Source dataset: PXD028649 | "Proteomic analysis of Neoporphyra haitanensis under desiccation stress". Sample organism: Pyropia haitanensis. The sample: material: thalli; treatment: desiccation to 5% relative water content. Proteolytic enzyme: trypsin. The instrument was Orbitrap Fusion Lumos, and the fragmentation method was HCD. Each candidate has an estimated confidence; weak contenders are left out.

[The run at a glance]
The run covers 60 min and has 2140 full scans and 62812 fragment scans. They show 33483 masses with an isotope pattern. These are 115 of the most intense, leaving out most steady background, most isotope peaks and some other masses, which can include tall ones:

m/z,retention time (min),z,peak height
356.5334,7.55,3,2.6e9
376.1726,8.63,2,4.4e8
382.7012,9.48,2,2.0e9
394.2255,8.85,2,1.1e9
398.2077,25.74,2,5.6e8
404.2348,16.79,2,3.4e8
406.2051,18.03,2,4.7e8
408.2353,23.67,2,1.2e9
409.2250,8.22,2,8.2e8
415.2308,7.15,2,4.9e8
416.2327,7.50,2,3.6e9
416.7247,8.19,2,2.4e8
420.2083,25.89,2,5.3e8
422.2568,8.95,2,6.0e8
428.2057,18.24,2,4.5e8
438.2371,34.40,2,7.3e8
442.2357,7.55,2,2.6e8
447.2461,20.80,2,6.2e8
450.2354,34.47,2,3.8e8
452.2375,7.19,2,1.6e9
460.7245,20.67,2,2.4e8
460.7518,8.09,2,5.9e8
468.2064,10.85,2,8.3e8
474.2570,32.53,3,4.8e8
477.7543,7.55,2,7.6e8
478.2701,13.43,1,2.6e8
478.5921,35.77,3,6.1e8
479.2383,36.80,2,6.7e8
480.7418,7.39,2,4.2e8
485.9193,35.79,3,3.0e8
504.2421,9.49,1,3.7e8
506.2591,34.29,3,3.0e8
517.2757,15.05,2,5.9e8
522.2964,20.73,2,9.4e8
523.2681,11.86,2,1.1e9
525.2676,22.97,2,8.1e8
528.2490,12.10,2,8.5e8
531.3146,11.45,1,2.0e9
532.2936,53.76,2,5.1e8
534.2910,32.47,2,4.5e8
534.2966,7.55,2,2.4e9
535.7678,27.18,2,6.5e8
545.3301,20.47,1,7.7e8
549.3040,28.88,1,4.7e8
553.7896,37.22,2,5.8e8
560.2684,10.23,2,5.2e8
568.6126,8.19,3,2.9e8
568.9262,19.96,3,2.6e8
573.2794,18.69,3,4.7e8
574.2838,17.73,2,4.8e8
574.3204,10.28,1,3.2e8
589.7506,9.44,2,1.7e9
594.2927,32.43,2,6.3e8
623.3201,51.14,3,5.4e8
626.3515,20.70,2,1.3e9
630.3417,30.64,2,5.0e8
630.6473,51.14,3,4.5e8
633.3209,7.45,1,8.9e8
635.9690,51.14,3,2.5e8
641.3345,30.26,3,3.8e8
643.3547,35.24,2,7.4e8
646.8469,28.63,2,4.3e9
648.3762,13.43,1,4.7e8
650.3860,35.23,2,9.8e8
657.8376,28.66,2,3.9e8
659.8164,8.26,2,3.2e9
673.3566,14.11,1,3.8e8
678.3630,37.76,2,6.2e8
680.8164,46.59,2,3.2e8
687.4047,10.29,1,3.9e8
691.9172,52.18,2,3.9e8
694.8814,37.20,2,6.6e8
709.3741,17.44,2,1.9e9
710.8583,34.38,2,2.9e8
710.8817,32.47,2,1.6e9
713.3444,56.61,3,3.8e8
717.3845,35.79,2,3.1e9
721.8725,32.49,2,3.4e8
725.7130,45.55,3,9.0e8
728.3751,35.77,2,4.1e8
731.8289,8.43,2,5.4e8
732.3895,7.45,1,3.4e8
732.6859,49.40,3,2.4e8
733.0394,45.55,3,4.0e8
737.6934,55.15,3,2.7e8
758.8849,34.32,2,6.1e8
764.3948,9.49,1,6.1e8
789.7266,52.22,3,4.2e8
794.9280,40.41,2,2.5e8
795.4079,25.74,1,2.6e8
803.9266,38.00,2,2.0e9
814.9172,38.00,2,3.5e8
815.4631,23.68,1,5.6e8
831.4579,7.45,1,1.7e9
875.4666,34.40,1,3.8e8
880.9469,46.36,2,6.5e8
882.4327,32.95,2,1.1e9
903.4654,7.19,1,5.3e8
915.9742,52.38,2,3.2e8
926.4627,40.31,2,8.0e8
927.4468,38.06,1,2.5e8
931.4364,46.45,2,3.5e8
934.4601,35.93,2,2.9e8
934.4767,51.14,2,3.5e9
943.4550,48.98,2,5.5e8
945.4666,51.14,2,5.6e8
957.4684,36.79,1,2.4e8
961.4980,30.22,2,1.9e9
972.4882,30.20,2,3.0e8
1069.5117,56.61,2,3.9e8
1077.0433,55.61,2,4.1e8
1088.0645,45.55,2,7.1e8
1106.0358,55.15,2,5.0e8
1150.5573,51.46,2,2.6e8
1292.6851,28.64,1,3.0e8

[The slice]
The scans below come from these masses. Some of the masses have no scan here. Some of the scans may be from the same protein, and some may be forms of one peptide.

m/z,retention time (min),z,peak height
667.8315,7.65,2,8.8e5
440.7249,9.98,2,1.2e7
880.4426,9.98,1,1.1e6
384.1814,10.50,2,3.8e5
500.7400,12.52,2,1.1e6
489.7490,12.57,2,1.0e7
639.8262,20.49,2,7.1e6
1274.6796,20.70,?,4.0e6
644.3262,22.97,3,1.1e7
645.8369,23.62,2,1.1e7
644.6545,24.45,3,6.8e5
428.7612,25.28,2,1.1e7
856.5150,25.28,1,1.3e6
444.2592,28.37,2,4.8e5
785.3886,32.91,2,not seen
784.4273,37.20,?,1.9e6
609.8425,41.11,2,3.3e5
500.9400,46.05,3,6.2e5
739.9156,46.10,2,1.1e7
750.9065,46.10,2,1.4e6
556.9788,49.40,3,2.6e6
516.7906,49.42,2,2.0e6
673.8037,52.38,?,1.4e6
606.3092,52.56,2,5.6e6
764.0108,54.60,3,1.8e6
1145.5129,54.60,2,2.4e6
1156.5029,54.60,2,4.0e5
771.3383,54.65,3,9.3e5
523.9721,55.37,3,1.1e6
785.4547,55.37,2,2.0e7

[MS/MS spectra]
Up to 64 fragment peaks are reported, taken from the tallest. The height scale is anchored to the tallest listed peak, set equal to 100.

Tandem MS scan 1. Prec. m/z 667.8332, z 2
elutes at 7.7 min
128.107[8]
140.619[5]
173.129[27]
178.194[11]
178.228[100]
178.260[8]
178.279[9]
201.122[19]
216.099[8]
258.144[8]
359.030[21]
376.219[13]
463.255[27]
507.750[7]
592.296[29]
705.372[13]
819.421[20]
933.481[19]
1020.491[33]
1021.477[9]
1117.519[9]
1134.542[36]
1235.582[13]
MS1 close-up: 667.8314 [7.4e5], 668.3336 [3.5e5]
Peptide call: VTNSNNIESTQK, 99%
What each peak is: 173.13 a2; 201.12 b2; 216.10 int. TN; 258.14 y2-NH3; 376.22 y3; 463.26 y4; 592.30 y5; 705.37 y6; 819.42 y7; 933.48 y8; 1020.49 y9; 1117.52 y10-NH3; 1134.54 y10; 1235.58 y11

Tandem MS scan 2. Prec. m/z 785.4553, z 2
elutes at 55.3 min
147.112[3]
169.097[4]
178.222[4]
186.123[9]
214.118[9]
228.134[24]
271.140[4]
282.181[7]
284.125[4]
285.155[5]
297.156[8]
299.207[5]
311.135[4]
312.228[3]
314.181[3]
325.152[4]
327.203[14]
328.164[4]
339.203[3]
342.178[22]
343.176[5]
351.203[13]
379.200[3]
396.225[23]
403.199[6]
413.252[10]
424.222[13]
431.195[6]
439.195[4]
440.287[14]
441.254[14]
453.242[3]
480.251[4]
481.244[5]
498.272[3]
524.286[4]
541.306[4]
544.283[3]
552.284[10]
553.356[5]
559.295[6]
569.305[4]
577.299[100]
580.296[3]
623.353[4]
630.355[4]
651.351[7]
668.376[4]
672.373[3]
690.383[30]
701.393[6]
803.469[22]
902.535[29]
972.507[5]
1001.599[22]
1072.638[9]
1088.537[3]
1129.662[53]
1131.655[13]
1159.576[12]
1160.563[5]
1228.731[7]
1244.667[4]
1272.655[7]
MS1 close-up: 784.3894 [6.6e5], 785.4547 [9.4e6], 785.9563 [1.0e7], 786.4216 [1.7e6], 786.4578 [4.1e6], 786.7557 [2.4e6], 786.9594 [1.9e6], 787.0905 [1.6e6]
Peptide call: GGLNVGAVVILPEGFK, 99%
What each peak is: 147.11 y1; 186.12 int. NV-CO; 214.12 int. NV; 228.13 b3; 271.14 int. NVG; 284.13 int. PEG; 285.16 int. GLN; 312.23 int. VVI; 314.18 a4; 325.15 b4-NH3; 327.20 int. LNV; 342.18 b4; 351.20 y3; 424.22 b5-NH3; 431.20 int. PEGF; 480.25 y4; 481.24 b6-NH3; 498.27 b6; 541.31 a7; 552.28 b7-NH3; 559.30 y5-H2O; 569.31 b7; 577.30 y5; 651.35 b8-NH3; 668.38 b8; 672.37 y6-H2O; 690.38 y6; 803.47 y7; 902.54 y8; 1001.60 y9; 1072.64 y10; 1129.66 y11; 1228.73 y12

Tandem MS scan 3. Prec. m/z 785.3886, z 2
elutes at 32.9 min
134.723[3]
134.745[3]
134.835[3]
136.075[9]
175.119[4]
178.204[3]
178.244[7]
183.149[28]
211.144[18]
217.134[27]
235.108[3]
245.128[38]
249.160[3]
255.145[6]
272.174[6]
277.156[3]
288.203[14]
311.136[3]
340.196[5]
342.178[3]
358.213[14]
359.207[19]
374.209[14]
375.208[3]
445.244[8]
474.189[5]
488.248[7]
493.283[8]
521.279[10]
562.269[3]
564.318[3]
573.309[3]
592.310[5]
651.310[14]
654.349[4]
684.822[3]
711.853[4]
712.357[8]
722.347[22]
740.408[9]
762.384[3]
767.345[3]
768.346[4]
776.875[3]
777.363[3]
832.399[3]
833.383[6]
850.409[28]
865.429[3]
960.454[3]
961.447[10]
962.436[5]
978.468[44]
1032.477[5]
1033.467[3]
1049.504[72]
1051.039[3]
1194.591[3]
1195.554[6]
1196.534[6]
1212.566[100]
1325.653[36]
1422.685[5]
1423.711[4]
Peptide call: FPIYAQQAYESPR, 99%
What each peak is: 136.08 imm Y; 175.12 y1; 183.15 int. PI-CO; 211.14 int. PI; 217.13 a2; 235.11 int. YA; 245.13 b2; 249.16 int. IY-CO; 255.15 y2-NH3; 272.17 y2; 277.16 int. IY; 342.18 y3-NH3; 358.21 b3; 359.21 y3; 374.21 int. PIY; 445.24 int. PIYA; 488.25 y4; 493.28 a4; 521.28 b4; 564.32 a5; 592.31 b5; 651.31 y5; 711.85 y12(2+); 722.35 y6; 776.88 precursor-NH3(2+); 832.40 y7-H2O; 833.38 y7-NH3; 850.41 y7; 960.45 y8-H2O; 961.45 y8-NH3; 978.47 y8; 1032.48 y9-NH3; 1049.50 y9; 1195.55 y10-NH3; 1212.57 y10; 1325.65 y11; 1422.69 y12

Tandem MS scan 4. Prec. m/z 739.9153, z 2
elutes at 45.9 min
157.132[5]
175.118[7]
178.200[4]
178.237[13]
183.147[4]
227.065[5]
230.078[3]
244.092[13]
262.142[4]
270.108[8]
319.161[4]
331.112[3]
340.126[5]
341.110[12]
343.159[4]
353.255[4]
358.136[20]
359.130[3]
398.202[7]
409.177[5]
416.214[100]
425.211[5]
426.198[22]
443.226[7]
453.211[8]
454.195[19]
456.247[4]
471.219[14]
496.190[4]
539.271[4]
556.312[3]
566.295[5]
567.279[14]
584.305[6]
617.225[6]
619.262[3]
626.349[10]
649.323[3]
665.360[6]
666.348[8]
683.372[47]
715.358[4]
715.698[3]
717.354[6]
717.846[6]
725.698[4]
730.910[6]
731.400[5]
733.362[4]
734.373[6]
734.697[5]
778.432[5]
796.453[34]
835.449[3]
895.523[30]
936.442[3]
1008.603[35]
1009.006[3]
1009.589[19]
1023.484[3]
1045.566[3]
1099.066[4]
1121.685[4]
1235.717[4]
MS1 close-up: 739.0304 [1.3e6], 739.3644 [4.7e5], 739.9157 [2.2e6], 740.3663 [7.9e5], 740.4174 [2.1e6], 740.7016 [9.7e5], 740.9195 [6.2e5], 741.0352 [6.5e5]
Peptide call: QDNILVIGPIPGDK, 99%
What each peak is: 227.07 b2-NH3; 230.08 int. DN; 244.09 b2; 262.14 y2; 270.11 int. PGD; 319.16 y3; 340.13 b3-H2O; 341.11 b3-NH3; 343.16 int. DNI; 358.14 b3; 398.20 y4-H2O; 416.21 y4; 443.23 a4; 453.21 b4-H2O; 454.20 b4-NH3; 456.25 int. DNIL; 471.22 b4; 556.31 a5; 566.30 b5-H2O; 567.28 b5-NH3; 584.31 b5; 626.35 y6; 665.36 b6-H2O; 666.35 b6-NH3; 683.37 b6; 730.91 precursor-H2O(2+); 731.40 precursor-NH3(2+); 796.45 b7; 895.52 y9; 1008.60 y10; 1121.69 y11

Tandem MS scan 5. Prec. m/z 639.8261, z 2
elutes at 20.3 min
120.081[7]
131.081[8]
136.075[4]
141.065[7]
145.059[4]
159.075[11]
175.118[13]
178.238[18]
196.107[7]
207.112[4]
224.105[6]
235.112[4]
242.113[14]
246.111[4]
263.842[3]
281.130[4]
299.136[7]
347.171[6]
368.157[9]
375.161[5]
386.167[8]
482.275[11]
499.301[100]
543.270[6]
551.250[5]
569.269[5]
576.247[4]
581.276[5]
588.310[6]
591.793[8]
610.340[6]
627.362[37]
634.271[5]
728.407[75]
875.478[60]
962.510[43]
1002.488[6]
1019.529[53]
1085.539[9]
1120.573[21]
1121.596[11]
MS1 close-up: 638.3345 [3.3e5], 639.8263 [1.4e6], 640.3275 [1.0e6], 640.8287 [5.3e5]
Peptide call: GTTGSFTQPNLR, 99%
What each peak is: 120.08 imm F; 131.08 a2; 141.07 b2-H2O; 145.06 int. GS; 159.08 b2; 175.12 y1; 242.11 b3-H2O; 246.11 int. TGS; 299.14 b4-H2O; 386.17 b5-H2O; 482.28 y4-NH3; 499.30 y4; 551.25 b6; 610.34 y5-NH3; 627.36 y5; 728.41 y6; 875.48 y7; 962.51 y8; 1002.49 y9-NH3; 1019.53 y9; 1120.57 y10

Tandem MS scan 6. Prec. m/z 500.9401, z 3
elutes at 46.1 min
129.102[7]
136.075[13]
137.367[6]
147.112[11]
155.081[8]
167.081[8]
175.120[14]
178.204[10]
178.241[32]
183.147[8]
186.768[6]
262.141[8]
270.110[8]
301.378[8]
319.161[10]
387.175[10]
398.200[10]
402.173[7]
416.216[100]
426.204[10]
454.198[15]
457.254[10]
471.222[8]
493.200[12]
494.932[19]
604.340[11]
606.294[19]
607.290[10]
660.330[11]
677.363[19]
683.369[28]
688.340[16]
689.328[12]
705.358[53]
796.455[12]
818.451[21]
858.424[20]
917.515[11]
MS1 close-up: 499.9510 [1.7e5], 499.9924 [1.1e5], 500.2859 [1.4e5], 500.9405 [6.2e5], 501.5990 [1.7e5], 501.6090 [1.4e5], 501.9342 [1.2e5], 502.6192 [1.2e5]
Compared with scan 4, this peptide measures about 21.98 Da heavier. Shared peaks include scan 4's y2, y3 and y4. Moved by the same mass: that scan's b4 to 493.20, b5 to 606.29, b6 to 705.36, b7 to 818.45.
Peptide call: QDNILVIGPIPGDK plus a sodium ion in place of a proton (+21.982 Da), site not determined, 90%
What each peak is: 129.10 y1-H2O; 147.11 y1; 155.08 int. GP; 262.14 y2; 270.11 int. PGD; 319.16 y3; 398.20 y4-H2O; 416.22 y4; 493.20 b4; 494.93 precursor-H2O(3+); 606.29 b5; 677.36 a6; 683.37 y7; 688.34 b6-NH3; 705.36 b6; 796.46 y8; 818.45 b7; 858.42 b8-NH3

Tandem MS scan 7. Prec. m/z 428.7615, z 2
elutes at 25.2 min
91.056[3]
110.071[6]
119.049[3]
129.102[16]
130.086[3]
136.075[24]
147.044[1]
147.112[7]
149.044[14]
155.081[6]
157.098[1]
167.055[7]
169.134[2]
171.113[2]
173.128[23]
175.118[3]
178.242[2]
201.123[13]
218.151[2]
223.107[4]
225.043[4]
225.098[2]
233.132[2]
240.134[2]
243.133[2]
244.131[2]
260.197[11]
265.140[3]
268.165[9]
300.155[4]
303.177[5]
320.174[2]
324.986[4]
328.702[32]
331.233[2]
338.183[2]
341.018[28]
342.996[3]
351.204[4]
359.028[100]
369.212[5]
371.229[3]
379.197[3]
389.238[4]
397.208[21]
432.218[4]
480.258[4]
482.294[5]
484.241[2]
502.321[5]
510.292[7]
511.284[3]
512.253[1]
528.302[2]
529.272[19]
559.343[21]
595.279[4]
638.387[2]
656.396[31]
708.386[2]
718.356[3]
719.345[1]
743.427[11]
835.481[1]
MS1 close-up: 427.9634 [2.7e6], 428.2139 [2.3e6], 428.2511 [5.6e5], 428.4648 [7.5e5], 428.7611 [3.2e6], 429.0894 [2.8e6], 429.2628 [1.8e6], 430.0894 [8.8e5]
Peptide call: ISPGLELK, 99%
What each peak is: 129.10 y1-H2O; 130.09 y1-NH3; 147.11 y1; 173.13 a2; 201.12 b2; 260.20 y2; 268.17 int. PGL; 300.16 int. GLE; 328.70 y6(2+); 371.23 y3-H2O; 389.24 y3; 397.21 int. PGLE; 502.32 y4; 510.29 int. PGLEL; 559.34 y5; 638.39 y6-H2O; 656.40 y6; 743.43 y7

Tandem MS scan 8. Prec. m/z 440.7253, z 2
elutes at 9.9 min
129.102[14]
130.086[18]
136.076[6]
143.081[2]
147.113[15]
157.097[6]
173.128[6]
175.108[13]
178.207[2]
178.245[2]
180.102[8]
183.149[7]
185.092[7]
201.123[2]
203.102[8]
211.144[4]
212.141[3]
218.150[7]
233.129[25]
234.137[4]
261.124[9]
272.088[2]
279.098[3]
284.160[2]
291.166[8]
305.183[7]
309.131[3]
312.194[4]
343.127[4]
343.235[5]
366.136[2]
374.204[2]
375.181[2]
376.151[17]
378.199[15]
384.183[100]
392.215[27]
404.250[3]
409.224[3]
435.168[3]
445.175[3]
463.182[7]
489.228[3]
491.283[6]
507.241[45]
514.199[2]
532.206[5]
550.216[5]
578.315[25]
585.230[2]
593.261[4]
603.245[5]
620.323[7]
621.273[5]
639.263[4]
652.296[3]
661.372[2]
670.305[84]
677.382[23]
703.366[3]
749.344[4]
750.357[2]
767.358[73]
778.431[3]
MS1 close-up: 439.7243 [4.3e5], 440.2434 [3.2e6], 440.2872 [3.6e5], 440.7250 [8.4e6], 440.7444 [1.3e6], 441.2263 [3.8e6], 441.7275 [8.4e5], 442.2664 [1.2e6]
Peptide call: IPYDSSAK, 99%
What each peak is: 129.10 y1-H2O; 130.09 y1-NH3; 136.08 imm Y; 147.11 y1; 183.15 a2; 201.12 y2-NH3; 211.14 b2; 218.15 y2; 233.13 int. PY-CO; 261.12 int. PY; 279.10 int. YD; 305.18 y3; 374.20 b3; 376.15 int. PYD; 384.18 y7(2+); 392.22 y4; 463.18 int. PYDS; 489.23 b4; 507.24 y5; 550.22 int. PYDSS; 652.30 y6-H2O; 670.31 y6; 749.34 y7-H2O; 767.36 y7
Further peaks fit a co-eluting peptide: TTVSISGSK (2+), giving 203.10 b2; 291.17 y3; 378.20 y4; 491.28 y5; 578.32 y6; 677.38 y7; 778.43 y8

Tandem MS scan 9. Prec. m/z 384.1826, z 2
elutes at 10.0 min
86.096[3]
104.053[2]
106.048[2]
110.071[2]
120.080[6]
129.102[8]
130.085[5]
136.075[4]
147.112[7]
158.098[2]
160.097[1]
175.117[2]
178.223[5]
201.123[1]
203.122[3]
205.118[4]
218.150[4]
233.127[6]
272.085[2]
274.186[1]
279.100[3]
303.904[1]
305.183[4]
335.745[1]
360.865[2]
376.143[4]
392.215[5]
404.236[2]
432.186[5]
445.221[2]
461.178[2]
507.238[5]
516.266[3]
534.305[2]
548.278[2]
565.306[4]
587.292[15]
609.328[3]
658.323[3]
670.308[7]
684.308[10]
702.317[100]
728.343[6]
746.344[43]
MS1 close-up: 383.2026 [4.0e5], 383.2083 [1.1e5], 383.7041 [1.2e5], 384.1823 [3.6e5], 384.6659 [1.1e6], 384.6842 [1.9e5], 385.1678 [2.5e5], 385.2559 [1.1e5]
Against scan 8, the neutral mass is about 113.09 Da lighter. Recurring here: scan 8's y1, y2, y3, y4, y5 and y6. Moved by the same mass: scan 8's b4 to 376.14 (b3 here).
Peptide call: PYDSSAK, 99%
What each peak is: 129.10 y1-H2O; 130.09 y1-NH3; 136.08 imm Y; 147.11 y1; 201.12 y2-NH3; 218.15 y2; 233.13 a2; 305.18 y3; 376.14 b3; 392.22 y4; 507.24 y5; 670.31 y6

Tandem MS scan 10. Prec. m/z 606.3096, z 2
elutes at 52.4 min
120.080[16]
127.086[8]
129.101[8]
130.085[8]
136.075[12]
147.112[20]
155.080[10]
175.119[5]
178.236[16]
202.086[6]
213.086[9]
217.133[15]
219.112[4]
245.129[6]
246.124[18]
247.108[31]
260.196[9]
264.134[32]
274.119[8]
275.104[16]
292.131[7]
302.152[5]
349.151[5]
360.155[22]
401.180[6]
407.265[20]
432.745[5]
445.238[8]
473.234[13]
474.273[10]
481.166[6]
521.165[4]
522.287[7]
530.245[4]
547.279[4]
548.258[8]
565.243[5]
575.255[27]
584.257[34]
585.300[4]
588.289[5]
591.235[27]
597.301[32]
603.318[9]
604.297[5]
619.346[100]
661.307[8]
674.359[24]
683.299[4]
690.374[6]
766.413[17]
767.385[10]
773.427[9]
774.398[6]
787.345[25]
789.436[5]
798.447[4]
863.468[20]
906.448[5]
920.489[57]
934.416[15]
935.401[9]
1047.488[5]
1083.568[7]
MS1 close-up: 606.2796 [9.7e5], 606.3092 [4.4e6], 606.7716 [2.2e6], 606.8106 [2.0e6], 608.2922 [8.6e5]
Peptide call: QYGPFPDFLK, 99%
What each peak is: 120.08 imm F; 127.09 int. GP-CO; 129.10 y1-H2O; 130.09 y1-NH3; 136.08 imm Y; 147.11 y1; 155.08 int. GP; 213.09 int. PD; 217.13 int. PF-CO; 245.13 int. PF; 260.20 y2; 264.13 a2; 274.12 b2-H2O; 275.10 b2-NH3; 292.13 b2; 302.15 int. GPF; 349.15 b3; 360.16 int. FPD; 407.27 y3; 522.29 y4; 575.26 b5-H2O; 597.30 precursor-H2O(2+); 619.35 y5; 766.41 y6; 787.35 b7-H2O; 863.47 y7; 920.49 y8; 934.42 b8-H2O; 935.40 b8-NH3; 1047.49 b9-H2O; 1083.57 y9

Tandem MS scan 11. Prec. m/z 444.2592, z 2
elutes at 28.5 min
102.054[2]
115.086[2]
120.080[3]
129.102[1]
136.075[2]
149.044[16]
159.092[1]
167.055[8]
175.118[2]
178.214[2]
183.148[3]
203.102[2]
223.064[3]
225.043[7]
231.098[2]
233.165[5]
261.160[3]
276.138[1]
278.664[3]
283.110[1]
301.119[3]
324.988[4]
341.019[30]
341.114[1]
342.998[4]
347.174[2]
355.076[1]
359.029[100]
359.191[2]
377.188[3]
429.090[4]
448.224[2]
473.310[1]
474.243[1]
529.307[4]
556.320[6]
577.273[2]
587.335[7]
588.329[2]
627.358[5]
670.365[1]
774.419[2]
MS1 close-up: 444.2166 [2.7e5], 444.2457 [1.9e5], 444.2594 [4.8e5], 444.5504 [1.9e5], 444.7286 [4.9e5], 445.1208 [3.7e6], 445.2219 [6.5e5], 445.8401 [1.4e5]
Peptide call: LFAPGNLR, 90%
What each peak is: 120.08 imm F; 175.12 y1; 233.17 a2; 261.16 b2; 278.66 y5(2+); 556.32 y5; 627.36 y6; 774.42 y7

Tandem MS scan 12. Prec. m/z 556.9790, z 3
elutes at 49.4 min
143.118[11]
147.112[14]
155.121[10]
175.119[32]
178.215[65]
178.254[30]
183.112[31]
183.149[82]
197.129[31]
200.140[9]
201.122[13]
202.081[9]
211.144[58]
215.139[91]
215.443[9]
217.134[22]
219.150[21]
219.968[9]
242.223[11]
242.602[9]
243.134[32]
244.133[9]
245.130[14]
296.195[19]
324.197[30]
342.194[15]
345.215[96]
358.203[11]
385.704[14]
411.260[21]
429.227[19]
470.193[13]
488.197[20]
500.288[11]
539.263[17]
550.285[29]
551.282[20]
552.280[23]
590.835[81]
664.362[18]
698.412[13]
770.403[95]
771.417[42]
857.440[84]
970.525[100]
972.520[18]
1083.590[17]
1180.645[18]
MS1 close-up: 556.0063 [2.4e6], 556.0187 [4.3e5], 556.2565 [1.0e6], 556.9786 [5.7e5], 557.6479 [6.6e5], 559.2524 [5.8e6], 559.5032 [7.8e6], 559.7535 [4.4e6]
Peptide call: EIVFPILSPDPAKDK, 99%
What each peak is: 147.11 y1; 183.11 int. LS-H2O; 183.15 int. PI-CO; 200.14 int. AK; 201.12 int. LS; 211.14 int. PI; 215.14 a2; 217.13 int. FP-CO; 243.13 b2; 244.13 y2-H2O; 245.13 int. FP; 324.20 b3-H2O; 385.70 y7(2+); 411.26 int. PILS; 429.23 y8(2+); 590.84 y11(2+); 664.36 y12(2+); 770.40 y7; 857.44 y8; 970.53 y9; 1083.59 y10; 1180.65 y11

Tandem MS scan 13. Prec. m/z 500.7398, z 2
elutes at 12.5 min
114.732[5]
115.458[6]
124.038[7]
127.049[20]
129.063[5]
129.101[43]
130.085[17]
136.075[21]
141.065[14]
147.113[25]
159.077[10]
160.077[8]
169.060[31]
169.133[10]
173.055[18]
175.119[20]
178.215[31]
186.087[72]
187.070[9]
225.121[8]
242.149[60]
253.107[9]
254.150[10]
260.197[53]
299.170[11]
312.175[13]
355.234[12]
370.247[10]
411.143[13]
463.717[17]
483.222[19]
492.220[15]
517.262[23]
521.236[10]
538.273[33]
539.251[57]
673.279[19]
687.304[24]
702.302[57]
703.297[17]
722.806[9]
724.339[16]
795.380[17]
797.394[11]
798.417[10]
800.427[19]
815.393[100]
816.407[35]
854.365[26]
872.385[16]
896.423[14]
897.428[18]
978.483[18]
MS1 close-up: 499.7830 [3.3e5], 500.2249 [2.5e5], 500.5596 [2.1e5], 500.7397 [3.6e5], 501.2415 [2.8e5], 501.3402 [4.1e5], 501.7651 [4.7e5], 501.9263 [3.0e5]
Peptide call: GQLYPTGDK with a sodium ion in place of a proton (+21.982 Da) (unlocalised), 60% / GQIYPTGDK, carrying a sodium ion in place of a proton (+21.982 Da) at an undetermined site, 30%
What each peak is under the best match: 129.10 y1-H2O; 130.09 y1-NH3; 136.08 imm Y; 141.07 int. TG-H2O; 147.11 y1; 159.08 int. TG; 169.06 b2-NH3; 186.09 b2; 242.15 int. QL; 299.17 b3; 463.72 y8-NH3(2+); 492.22 precursor-NH3(2+); 521.24 y5-H2O; 539.25 y5; 702.30 y6; 797.39 y7-H2O; 815.39 y7; 854.37 b8

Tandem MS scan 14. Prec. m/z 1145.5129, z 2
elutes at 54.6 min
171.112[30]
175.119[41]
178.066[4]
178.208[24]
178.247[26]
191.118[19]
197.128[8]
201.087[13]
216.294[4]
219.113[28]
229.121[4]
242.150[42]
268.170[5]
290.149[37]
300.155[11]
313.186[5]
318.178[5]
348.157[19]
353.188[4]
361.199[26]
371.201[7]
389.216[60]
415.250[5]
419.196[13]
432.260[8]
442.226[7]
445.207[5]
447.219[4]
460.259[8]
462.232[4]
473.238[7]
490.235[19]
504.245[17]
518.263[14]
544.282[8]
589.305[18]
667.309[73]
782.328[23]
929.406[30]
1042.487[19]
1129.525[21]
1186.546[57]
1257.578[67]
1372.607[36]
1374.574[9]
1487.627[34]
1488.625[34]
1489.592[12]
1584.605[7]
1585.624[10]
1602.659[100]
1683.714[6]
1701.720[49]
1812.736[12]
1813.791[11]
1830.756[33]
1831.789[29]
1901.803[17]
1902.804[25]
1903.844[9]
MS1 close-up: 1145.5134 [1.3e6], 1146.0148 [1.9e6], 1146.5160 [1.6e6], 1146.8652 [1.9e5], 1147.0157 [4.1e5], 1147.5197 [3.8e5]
Peptide call: VAAFAEVDDDAGSLFDYDVDR, 99%
What each peak is: 171.11 b2; 175.12 y1; 191.12 int. AF-CO; 201.09 int. AE; 219.11 int. AF; 229.12 int. EV; 242.15 b3; 290.15 y2; 300.16 int. AEV; 348.16 int. FAE; 371.20 b4-H2O; 389.22 b4; 419.20 int. AFAE; 432.26 a5; 460.26 b5; 504.25 y4; 589.31 b6; 667.31 y5; 782.33 y6; 929.41 y7; 1042.49 y8; 1129.53 y9; 1186.55 y10; 1257.58 y11; 1372.61 y12; 1487.63 y13; 1488.63 y13 13C; 1585.62 y14-NH3; 1602.66 y14; 1683.71 y15-H2O; 1701.72 y15; 1812.74 y16-H2O; 1830.76 y16; 1901.80 b18; 1902.80 b18 13C

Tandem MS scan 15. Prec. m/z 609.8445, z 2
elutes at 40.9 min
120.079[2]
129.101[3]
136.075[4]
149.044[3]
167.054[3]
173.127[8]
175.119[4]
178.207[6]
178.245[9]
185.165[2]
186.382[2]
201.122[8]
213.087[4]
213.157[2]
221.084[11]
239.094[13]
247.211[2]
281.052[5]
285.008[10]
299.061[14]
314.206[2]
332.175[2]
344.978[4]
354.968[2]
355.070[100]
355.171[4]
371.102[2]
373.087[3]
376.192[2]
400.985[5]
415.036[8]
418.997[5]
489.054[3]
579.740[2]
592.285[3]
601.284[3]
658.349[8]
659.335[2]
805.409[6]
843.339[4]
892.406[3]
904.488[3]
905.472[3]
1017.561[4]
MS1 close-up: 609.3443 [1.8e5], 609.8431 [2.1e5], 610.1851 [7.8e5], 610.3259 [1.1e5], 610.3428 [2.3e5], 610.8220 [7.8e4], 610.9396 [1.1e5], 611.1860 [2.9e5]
Peptide call: TVIVFPDAVEK as its M+1 isotope, 65% / none of these, 35%
What each peak is: 120.08 imm F; 129.10 y1-H2O; 173.13 a2; 201.12 b2; 314.21 b3; 658.35 y6; 805.41 y7; 904.49 y8; 1017.56 y9

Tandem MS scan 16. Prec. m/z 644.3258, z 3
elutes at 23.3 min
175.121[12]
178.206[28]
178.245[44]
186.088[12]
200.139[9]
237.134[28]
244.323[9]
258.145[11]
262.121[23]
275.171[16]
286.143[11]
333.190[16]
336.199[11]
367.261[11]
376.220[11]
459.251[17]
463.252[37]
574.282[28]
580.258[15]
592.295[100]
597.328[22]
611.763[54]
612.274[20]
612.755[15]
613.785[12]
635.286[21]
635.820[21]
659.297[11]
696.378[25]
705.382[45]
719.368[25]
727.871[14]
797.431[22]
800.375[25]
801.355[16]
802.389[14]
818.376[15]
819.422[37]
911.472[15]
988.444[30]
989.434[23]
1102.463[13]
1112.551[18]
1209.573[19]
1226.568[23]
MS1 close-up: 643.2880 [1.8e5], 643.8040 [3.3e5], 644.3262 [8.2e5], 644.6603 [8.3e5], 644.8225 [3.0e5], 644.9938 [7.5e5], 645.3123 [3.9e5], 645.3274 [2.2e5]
Compared with scan 1, the neutral mass is about 596.30 Da heavier. Recurring here: scan 1's y3, y4, y5, y6 and y7. Shifted by that mass: scan 1's b2 to 797.43 (b8 here).
Peptide call: GGFVVHVTNSNNIESTQK, 99%
What each peak is: 237.13 int. VH; 258.15 y2-NH3; 262.12 b3; 275.17 y2; 376.22 y3; 463.25 y4; 574.28 y5-H2O; 592.30 y5; 696.38 b7; 705.38 y6; 797.43 b8; 802.39 y7-NH3; 819.42 y7; 911.47 b9; 1112.55 b11; 1209.57 b12-NH3

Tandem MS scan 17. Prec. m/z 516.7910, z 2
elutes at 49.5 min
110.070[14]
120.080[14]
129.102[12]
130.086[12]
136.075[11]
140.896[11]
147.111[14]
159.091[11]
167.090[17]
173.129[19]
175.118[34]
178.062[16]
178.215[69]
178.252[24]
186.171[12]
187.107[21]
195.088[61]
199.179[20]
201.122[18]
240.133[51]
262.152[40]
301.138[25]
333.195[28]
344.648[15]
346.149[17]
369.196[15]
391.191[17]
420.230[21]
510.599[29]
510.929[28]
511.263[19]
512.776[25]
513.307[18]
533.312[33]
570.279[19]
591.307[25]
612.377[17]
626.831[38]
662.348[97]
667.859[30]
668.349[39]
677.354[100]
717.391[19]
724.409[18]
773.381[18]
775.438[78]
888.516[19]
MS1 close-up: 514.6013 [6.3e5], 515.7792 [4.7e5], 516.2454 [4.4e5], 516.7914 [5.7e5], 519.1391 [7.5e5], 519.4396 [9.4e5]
Peptide call: GSLLELSWK, 99%
What each peak is: 129.10 y1-H2O; 130.09 y1-NH3; 147.11 y1; 159.09 imm W; 240.13 b3-H2O; 333.20 y2; 420.23 y3; 533.31 y4; 662.35 y5; 775.44 y6; 888.52 y7

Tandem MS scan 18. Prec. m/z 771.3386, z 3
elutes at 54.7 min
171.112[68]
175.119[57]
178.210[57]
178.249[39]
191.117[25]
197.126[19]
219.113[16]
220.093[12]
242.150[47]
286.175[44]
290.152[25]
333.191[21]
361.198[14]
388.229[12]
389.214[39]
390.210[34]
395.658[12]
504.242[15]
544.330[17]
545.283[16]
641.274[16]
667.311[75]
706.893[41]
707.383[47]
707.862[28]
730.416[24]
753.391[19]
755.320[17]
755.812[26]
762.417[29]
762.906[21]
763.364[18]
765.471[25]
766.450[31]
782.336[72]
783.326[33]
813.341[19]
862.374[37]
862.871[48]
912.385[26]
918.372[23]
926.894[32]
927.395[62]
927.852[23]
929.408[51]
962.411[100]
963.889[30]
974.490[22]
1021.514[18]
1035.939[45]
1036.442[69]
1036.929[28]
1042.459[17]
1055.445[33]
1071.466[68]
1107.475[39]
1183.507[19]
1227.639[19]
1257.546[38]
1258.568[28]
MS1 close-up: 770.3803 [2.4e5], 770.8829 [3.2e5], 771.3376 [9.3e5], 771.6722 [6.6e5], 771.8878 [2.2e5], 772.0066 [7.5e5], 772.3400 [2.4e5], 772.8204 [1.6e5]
Compared with scan 14, this peptide measures about 21.98 Da heavier. Shared peaks include scan 14's b3, b4, y1, y2, y4, y5, y6 and y7.
Peptide call: VAAFAEVDDDAGSLFDYDVDR with a sodium ion in place of a proton (+21.982 Da) (unlocalised), 90%
What each peak is: 171.11 b2; 175.12 y1; 219.11 int. AF; 242.15 b3; 290.15 y2; 389.21 b4; 504.24 y4; 667.31 y5; 755.32 y13(2+); 782.34 y6; 862.37 y15(2+); 862.87 y15(2+) 13C; 912.39 y7-NH3; 918.37 y16-NH3(2+); 926.89 y16(2+); 927.40 y16(2+) 13C; 929.41 y7; 962.41 y17(2+); 1035.94 y18(2+); 1036.44 y18(2+) 13C; 1055.45 b10; 1071.47 y19(2+); 1183.51 b12

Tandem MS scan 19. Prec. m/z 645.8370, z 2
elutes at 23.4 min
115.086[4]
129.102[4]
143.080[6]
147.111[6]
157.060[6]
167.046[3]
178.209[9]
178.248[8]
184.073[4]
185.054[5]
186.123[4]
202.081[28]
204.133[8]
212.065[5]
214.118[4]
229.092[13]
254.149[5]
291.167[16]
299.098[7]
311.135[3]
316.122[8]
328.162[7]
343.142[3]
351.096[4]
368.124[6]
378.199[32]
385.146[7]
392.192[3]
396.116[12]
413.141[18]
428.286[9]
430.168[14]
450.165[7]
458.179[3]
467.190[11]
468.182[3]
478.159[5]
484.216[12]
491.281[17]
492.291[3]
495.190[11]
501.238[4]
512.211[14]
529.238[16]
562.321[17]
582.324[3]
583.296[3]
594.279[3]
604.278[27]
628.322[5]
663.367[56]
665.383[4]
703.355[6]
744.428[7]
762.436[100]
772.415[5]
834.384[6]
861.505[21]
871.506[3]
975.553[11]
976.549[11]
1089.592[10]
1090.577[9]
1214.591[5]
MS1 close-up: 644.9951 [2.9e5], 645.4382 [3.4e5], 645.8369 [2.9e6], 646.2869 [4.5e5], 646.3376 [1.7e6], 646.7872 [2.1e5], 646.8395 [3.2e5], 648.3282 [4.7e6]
Peptide call: SNNNVVTALSSGK, 99%
What each peak is: 129.10 y1-H2O; 147.11 y1; 184.07 b2-H2O; 185.05 b2-NH3; 186.12 y2-H2O; 202.08 b2; 204.13 y2; 214.12 int. NV; 229.09 int. NN; 291.17 y3; 299.10 b3-NH3; 316.12 b3; 328.16 int. NNV; 378.20 y4; 413.14 b4-NH3; 430.17 b4; 491.28 y5; 501.24 a5; 512.21 b5-NH3; 529.24 b5; 562.32 y6; 663.37 y7; 744.43 y8-H2O; 762.44 y8; 861.51 y9; 975.55 y10; 976.55 y10 13C; 1089.59 y11

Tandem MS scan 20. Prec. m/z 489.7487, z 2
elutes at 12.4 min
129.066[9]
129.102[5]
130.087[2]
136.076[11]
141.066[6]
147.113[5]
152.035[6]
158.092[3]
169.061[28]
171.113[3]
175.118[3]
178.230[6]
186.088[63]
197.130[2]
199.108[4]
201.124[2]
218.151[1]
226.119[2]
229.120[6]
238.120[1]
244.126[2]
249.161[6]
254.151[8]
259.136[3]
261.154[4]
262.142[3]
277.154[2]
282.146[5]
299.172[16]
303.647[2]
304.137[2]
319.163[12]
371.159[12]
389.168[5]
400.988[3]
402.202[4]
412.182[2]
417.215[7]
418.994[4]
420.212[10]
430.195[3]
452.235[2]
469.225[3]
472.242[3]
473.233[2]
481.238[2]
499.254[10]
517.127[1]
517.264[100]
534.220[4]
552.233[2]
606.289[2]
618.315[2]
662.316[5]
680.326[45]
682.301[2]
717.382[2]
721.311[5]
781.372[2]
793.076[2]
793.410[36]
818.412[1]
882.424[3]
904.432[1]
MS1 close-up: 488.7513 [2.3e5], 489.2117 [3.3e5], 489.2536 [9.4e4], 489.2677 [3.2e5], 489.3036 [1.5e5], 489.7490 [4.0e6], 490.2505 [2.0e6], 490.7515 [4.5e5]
Peptide call: GQLYPTGDK, 50% / GQIYPTGDK, 45%
What each peak is under the best match: 129.10 y1-H2O; 130.09 y1-NH3; 136.08 imm Y; 147.11 y1; 158.09 a2; 169.06 b2-NH3; 171.11 int. PT-CO; 186.09 b2; 199.11 int. PT; 244.13 y2-H2O; 249.16 int. LY-CO; 259.14 y5(2+); 262.14 y2; 277.15 int. LY; 282.15 b3-NH3; 299.17 b3; 319.16 y3; 371.16 int. PTGD; 402.20 y4-H2O; 420.21 y4; 452.24 y8-H2O(2+); 481.24 precursor-NH3(2+); 499.25 y5-H2O; 517.26 y5; 662.32 y6-H2O; 680.33 y6; 793.41 y7; 904.43 y8-NH3

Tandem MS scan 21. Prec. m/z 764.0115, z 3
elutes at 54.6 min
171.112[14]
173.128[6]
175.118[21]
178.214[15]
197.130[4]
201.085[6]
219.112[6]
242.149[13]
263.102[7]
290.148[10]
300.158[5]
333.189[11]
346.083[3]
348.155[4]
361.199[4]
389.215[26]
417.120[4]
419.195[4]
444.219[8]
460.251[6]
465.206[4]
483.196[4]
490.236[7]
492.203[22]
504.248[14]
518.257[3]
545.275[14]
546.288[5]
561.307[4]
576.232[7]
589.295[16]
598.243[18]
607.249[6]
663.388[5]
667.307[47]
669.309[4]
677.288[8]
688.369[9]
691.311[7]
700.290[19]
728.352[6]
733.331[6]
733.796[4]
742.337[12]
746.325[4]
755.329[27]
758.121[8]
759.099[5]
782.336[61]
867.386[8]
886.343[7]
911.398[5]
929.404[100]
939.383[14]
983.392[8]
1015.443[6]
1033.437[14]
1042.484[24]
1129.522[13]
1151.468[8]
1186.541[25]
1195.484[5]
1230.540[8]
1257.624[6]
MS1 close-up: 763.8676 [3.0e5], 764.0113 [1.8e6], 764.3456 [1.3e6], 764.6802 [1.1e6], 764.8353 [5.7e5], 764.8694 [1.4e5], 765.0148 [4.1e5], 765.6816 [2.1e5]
The same neutral mass as scan 14, in a different charge state and at about the same time. The peaks in common include scan 14's y2, y4, y5, y6, y7, y8, y9 and y10.
Peptide call: VAAFAEVDDDAGSLFDYDVDR, 99%
What each peak is: 171.11 b2; 175.12 y1; 219.11 int. AF; 242.15 b3; 263.10 int. FD; 290.15 y2; 300.16 int. AEV; 348.16 int. FAE; 389.22 b4; 419.20 int. AFAE; 460.25 b5; 465.21 y7(2+); 504.25 y4; 561.31 a6; 589.30 b6; 667.31 y5; 688.37 b7; 782.34 y6; 911.40 y7-H2O; 929.40 y7; 1015.44 b10-H2O; 1033.44 b10; 1042.48 y8; 1129.52 y9; 1186.54 y10; 1230.54 b13-H2O

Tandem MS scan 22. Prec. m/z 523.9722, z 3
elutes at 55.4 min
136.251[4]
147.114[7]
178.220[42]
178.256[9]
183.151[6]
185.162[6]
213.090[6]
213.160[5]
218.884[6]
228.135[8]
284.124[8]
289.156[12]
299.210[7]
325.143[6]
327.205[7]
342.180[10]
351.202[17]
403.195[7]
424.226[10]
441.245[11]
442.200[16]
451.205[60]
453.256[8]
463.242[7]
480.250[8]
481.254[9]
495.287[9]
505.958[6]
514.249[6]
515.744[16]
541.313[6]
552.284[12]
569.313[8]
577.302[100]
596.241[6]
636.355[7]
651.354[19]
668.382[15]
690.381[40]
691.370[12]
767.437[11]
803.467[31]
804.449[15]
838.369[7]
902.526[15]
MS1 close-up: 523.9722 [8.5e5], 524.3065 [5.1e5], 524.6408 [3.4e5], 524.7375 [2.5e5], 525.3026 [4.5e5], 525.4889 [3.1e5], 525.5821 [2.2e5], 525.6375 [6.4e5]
Same neutral mass as scan 2, at another charge and at about the same time. The peaks in common include that scan's b8, y1, y3, y4, y5, y6, y7 and y8.
Peptide call: GGLNVGAVVILPEGFK, 99%
What each peak is: 147.11 y1; 213.16 int. VI; 228.14 b3; 284.12 int. PEG; 289.16 y5(2+); 327.21 int. LNV; 342.18 b4; 351.20 y3; 424.23 b5-NH3; 441.25 b5; 480.25 y4; 541.31 a7; 552.28 b7-NH3; 569.31 b7; 577.30 y5; 651.35 b8-NH3; 668.38 b8; 690.38 y6; 767.44 b9; 803.47 y7; 902.53 y8

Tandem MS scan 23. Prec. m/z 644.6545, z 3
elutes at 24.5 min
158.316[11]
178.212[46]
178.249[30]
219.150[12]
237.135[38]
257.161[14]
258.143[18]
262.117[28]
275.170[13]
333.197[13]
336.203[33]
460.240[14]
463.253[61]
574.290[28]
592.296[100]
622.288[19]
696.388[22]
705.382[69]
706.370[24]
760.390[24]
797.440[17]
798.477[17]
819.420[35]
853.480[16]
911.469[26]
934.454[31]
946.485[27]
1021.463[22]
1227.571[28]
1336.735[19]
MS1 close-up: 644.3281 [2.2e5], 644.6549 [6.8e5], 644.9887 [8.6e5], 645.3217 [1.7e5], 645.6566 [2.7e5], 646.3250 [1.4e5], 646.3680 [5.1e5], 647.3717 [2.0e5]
Against scan 16, the neutral mass is about 0.99 Da heavier. Recurring here: that scan's b7, b8, b9, y2, y4, y5, y6 and y7.
Peptide call: GGFVVHVTNSN(+0.98)NIESTQK, 70% / GGFVVHVTNSNN(+0.98)IESTQK, 25%
What each peak is under the best match: 237.14 int. VH; 257.16 y2-H2O; 258.14 y2-NH3; 262.12 b3; 275.17 y2; 336.20 int. VVH; 463.25 y4; 574.29 y5-H2O; 592.30 y5; 696.39 b7; 705.38 y6; 797.44 b8; 819.42 y7; 911.47 b9; 934.45 y8; 1021.46 y9; 1227.57 b12

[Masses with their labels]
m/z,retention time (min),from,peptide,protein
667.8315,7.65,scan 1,VTNSNNIESTQK,petA
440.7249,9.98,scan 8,IPYDSSAK,petA
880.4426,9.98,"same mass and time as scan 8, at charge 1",IPYDSSAK,petA
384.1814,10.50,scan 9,PYDSSAK,petA
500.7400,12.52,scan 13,"GQLYPTGDK plus a sodium ion in place of a proton (+21.982 Da), site not determined (I or L uncertain)",petA
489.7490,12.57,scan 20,GQLYPTGDK (I or L uncertain),petA
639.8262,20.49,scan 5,GTTGSFTQPNLR,Uncharacterized protein (A0ACC3BKR5)
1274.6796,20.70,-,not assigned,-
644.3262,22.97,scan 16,GGFVVHVTNSNNIESTQK,petA
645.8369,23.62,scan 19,SNNNVVTALSSGK,petA
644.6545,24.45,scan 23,GGFVVHVTNSN(+0.98)NIESTQK (site uncertain),petA
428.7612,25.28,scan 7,ISPGLELK,petA
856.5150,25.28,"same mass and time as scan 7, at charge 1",ISPGLELK,petA
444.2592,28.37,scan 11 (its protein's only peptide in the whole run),LFAPGNLR,Uncharacterized protein (A0ACC3C1W7) (rests on one peptide)
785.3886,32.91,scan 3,FPIYAQQAYESPR,petA
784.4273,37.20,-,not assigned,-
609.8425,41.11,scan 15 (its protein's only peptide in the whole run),TVIVFPDAVEK as its M+1 isotope (uncertain),"Uncharacterized protein (A0ACC3C4E6), if the peptide is right (rests on one peptide)"
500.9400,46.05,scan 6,"QDNILVIGPIPGDK, carrying a sodium ion in place of a proton (+21.982 Da) at an undetermined site",petA
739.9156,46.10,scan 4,QDNILVIGPIPGDK,petA
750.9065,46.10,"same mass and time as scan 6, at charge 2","QDNILVIGPIPGDK, carrying a sodium ion in place of a proton (+21.982 Da) at an undetermined site",petA
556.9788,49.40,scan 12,EIVFPILSPDPAKDK,petA
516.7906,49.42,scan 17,GSLLELSWK,Uncharacterized protein (A0ACC3C3V8)
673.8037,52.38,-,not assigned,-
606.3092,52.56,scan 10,QYGPFPDFLK,Uncharacterized protein (A0ACC3BKR5)
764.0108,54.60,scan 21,VAAFAEVDDDAGSLFDYDVDR,Uncharacterized protein (A0ACC3BKR5)
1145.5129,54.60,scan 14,VAAFAEVDDDAGSLFDYDVDR,Uncharacterized protein (A0ACC3BKR5)
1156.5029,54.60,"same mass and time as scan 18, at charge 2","VAAFAEVDDDAGSLFDYDVDR and a sodium ion in place of a proton (+21.982 Da), position not fixed by the fragments",Uncharacterized protein (A0ACC3BKR5)
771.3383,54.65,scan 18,VAAFAEVDDDAGSLFDYDVDR with a sodium ion in place of a proton (+21.982 Da); the site is not settled,Uncharacterized protein (A0ACC3BKR5)
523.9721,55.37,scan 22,GGLNVGAVVILPEGFK,petA
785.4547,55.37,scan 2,GGLNVGAVVILPEGFK,petA

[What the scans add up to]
- Scans 1, 2, 3, 4, 6, 7, 8, 9, 12, 13, 16, 19, 20, 22 and 23: 11 peptides of Cytochrome f (petA, M9PQX6, Pyropia haitanensis). These scans cover residues 37-49, 87-94, 103-118, 145-158, 161-175, 193-214 and 224-249 of its 320 residues.
- Scans 5, 10, 14, 18 and 21: 3 peptides of Uncharacterized protein (I4F81_001160, A0ACC3BKR5, Pyropia yezoensis). These scans cover residues 69-89 and 115-136 of its 141 residues.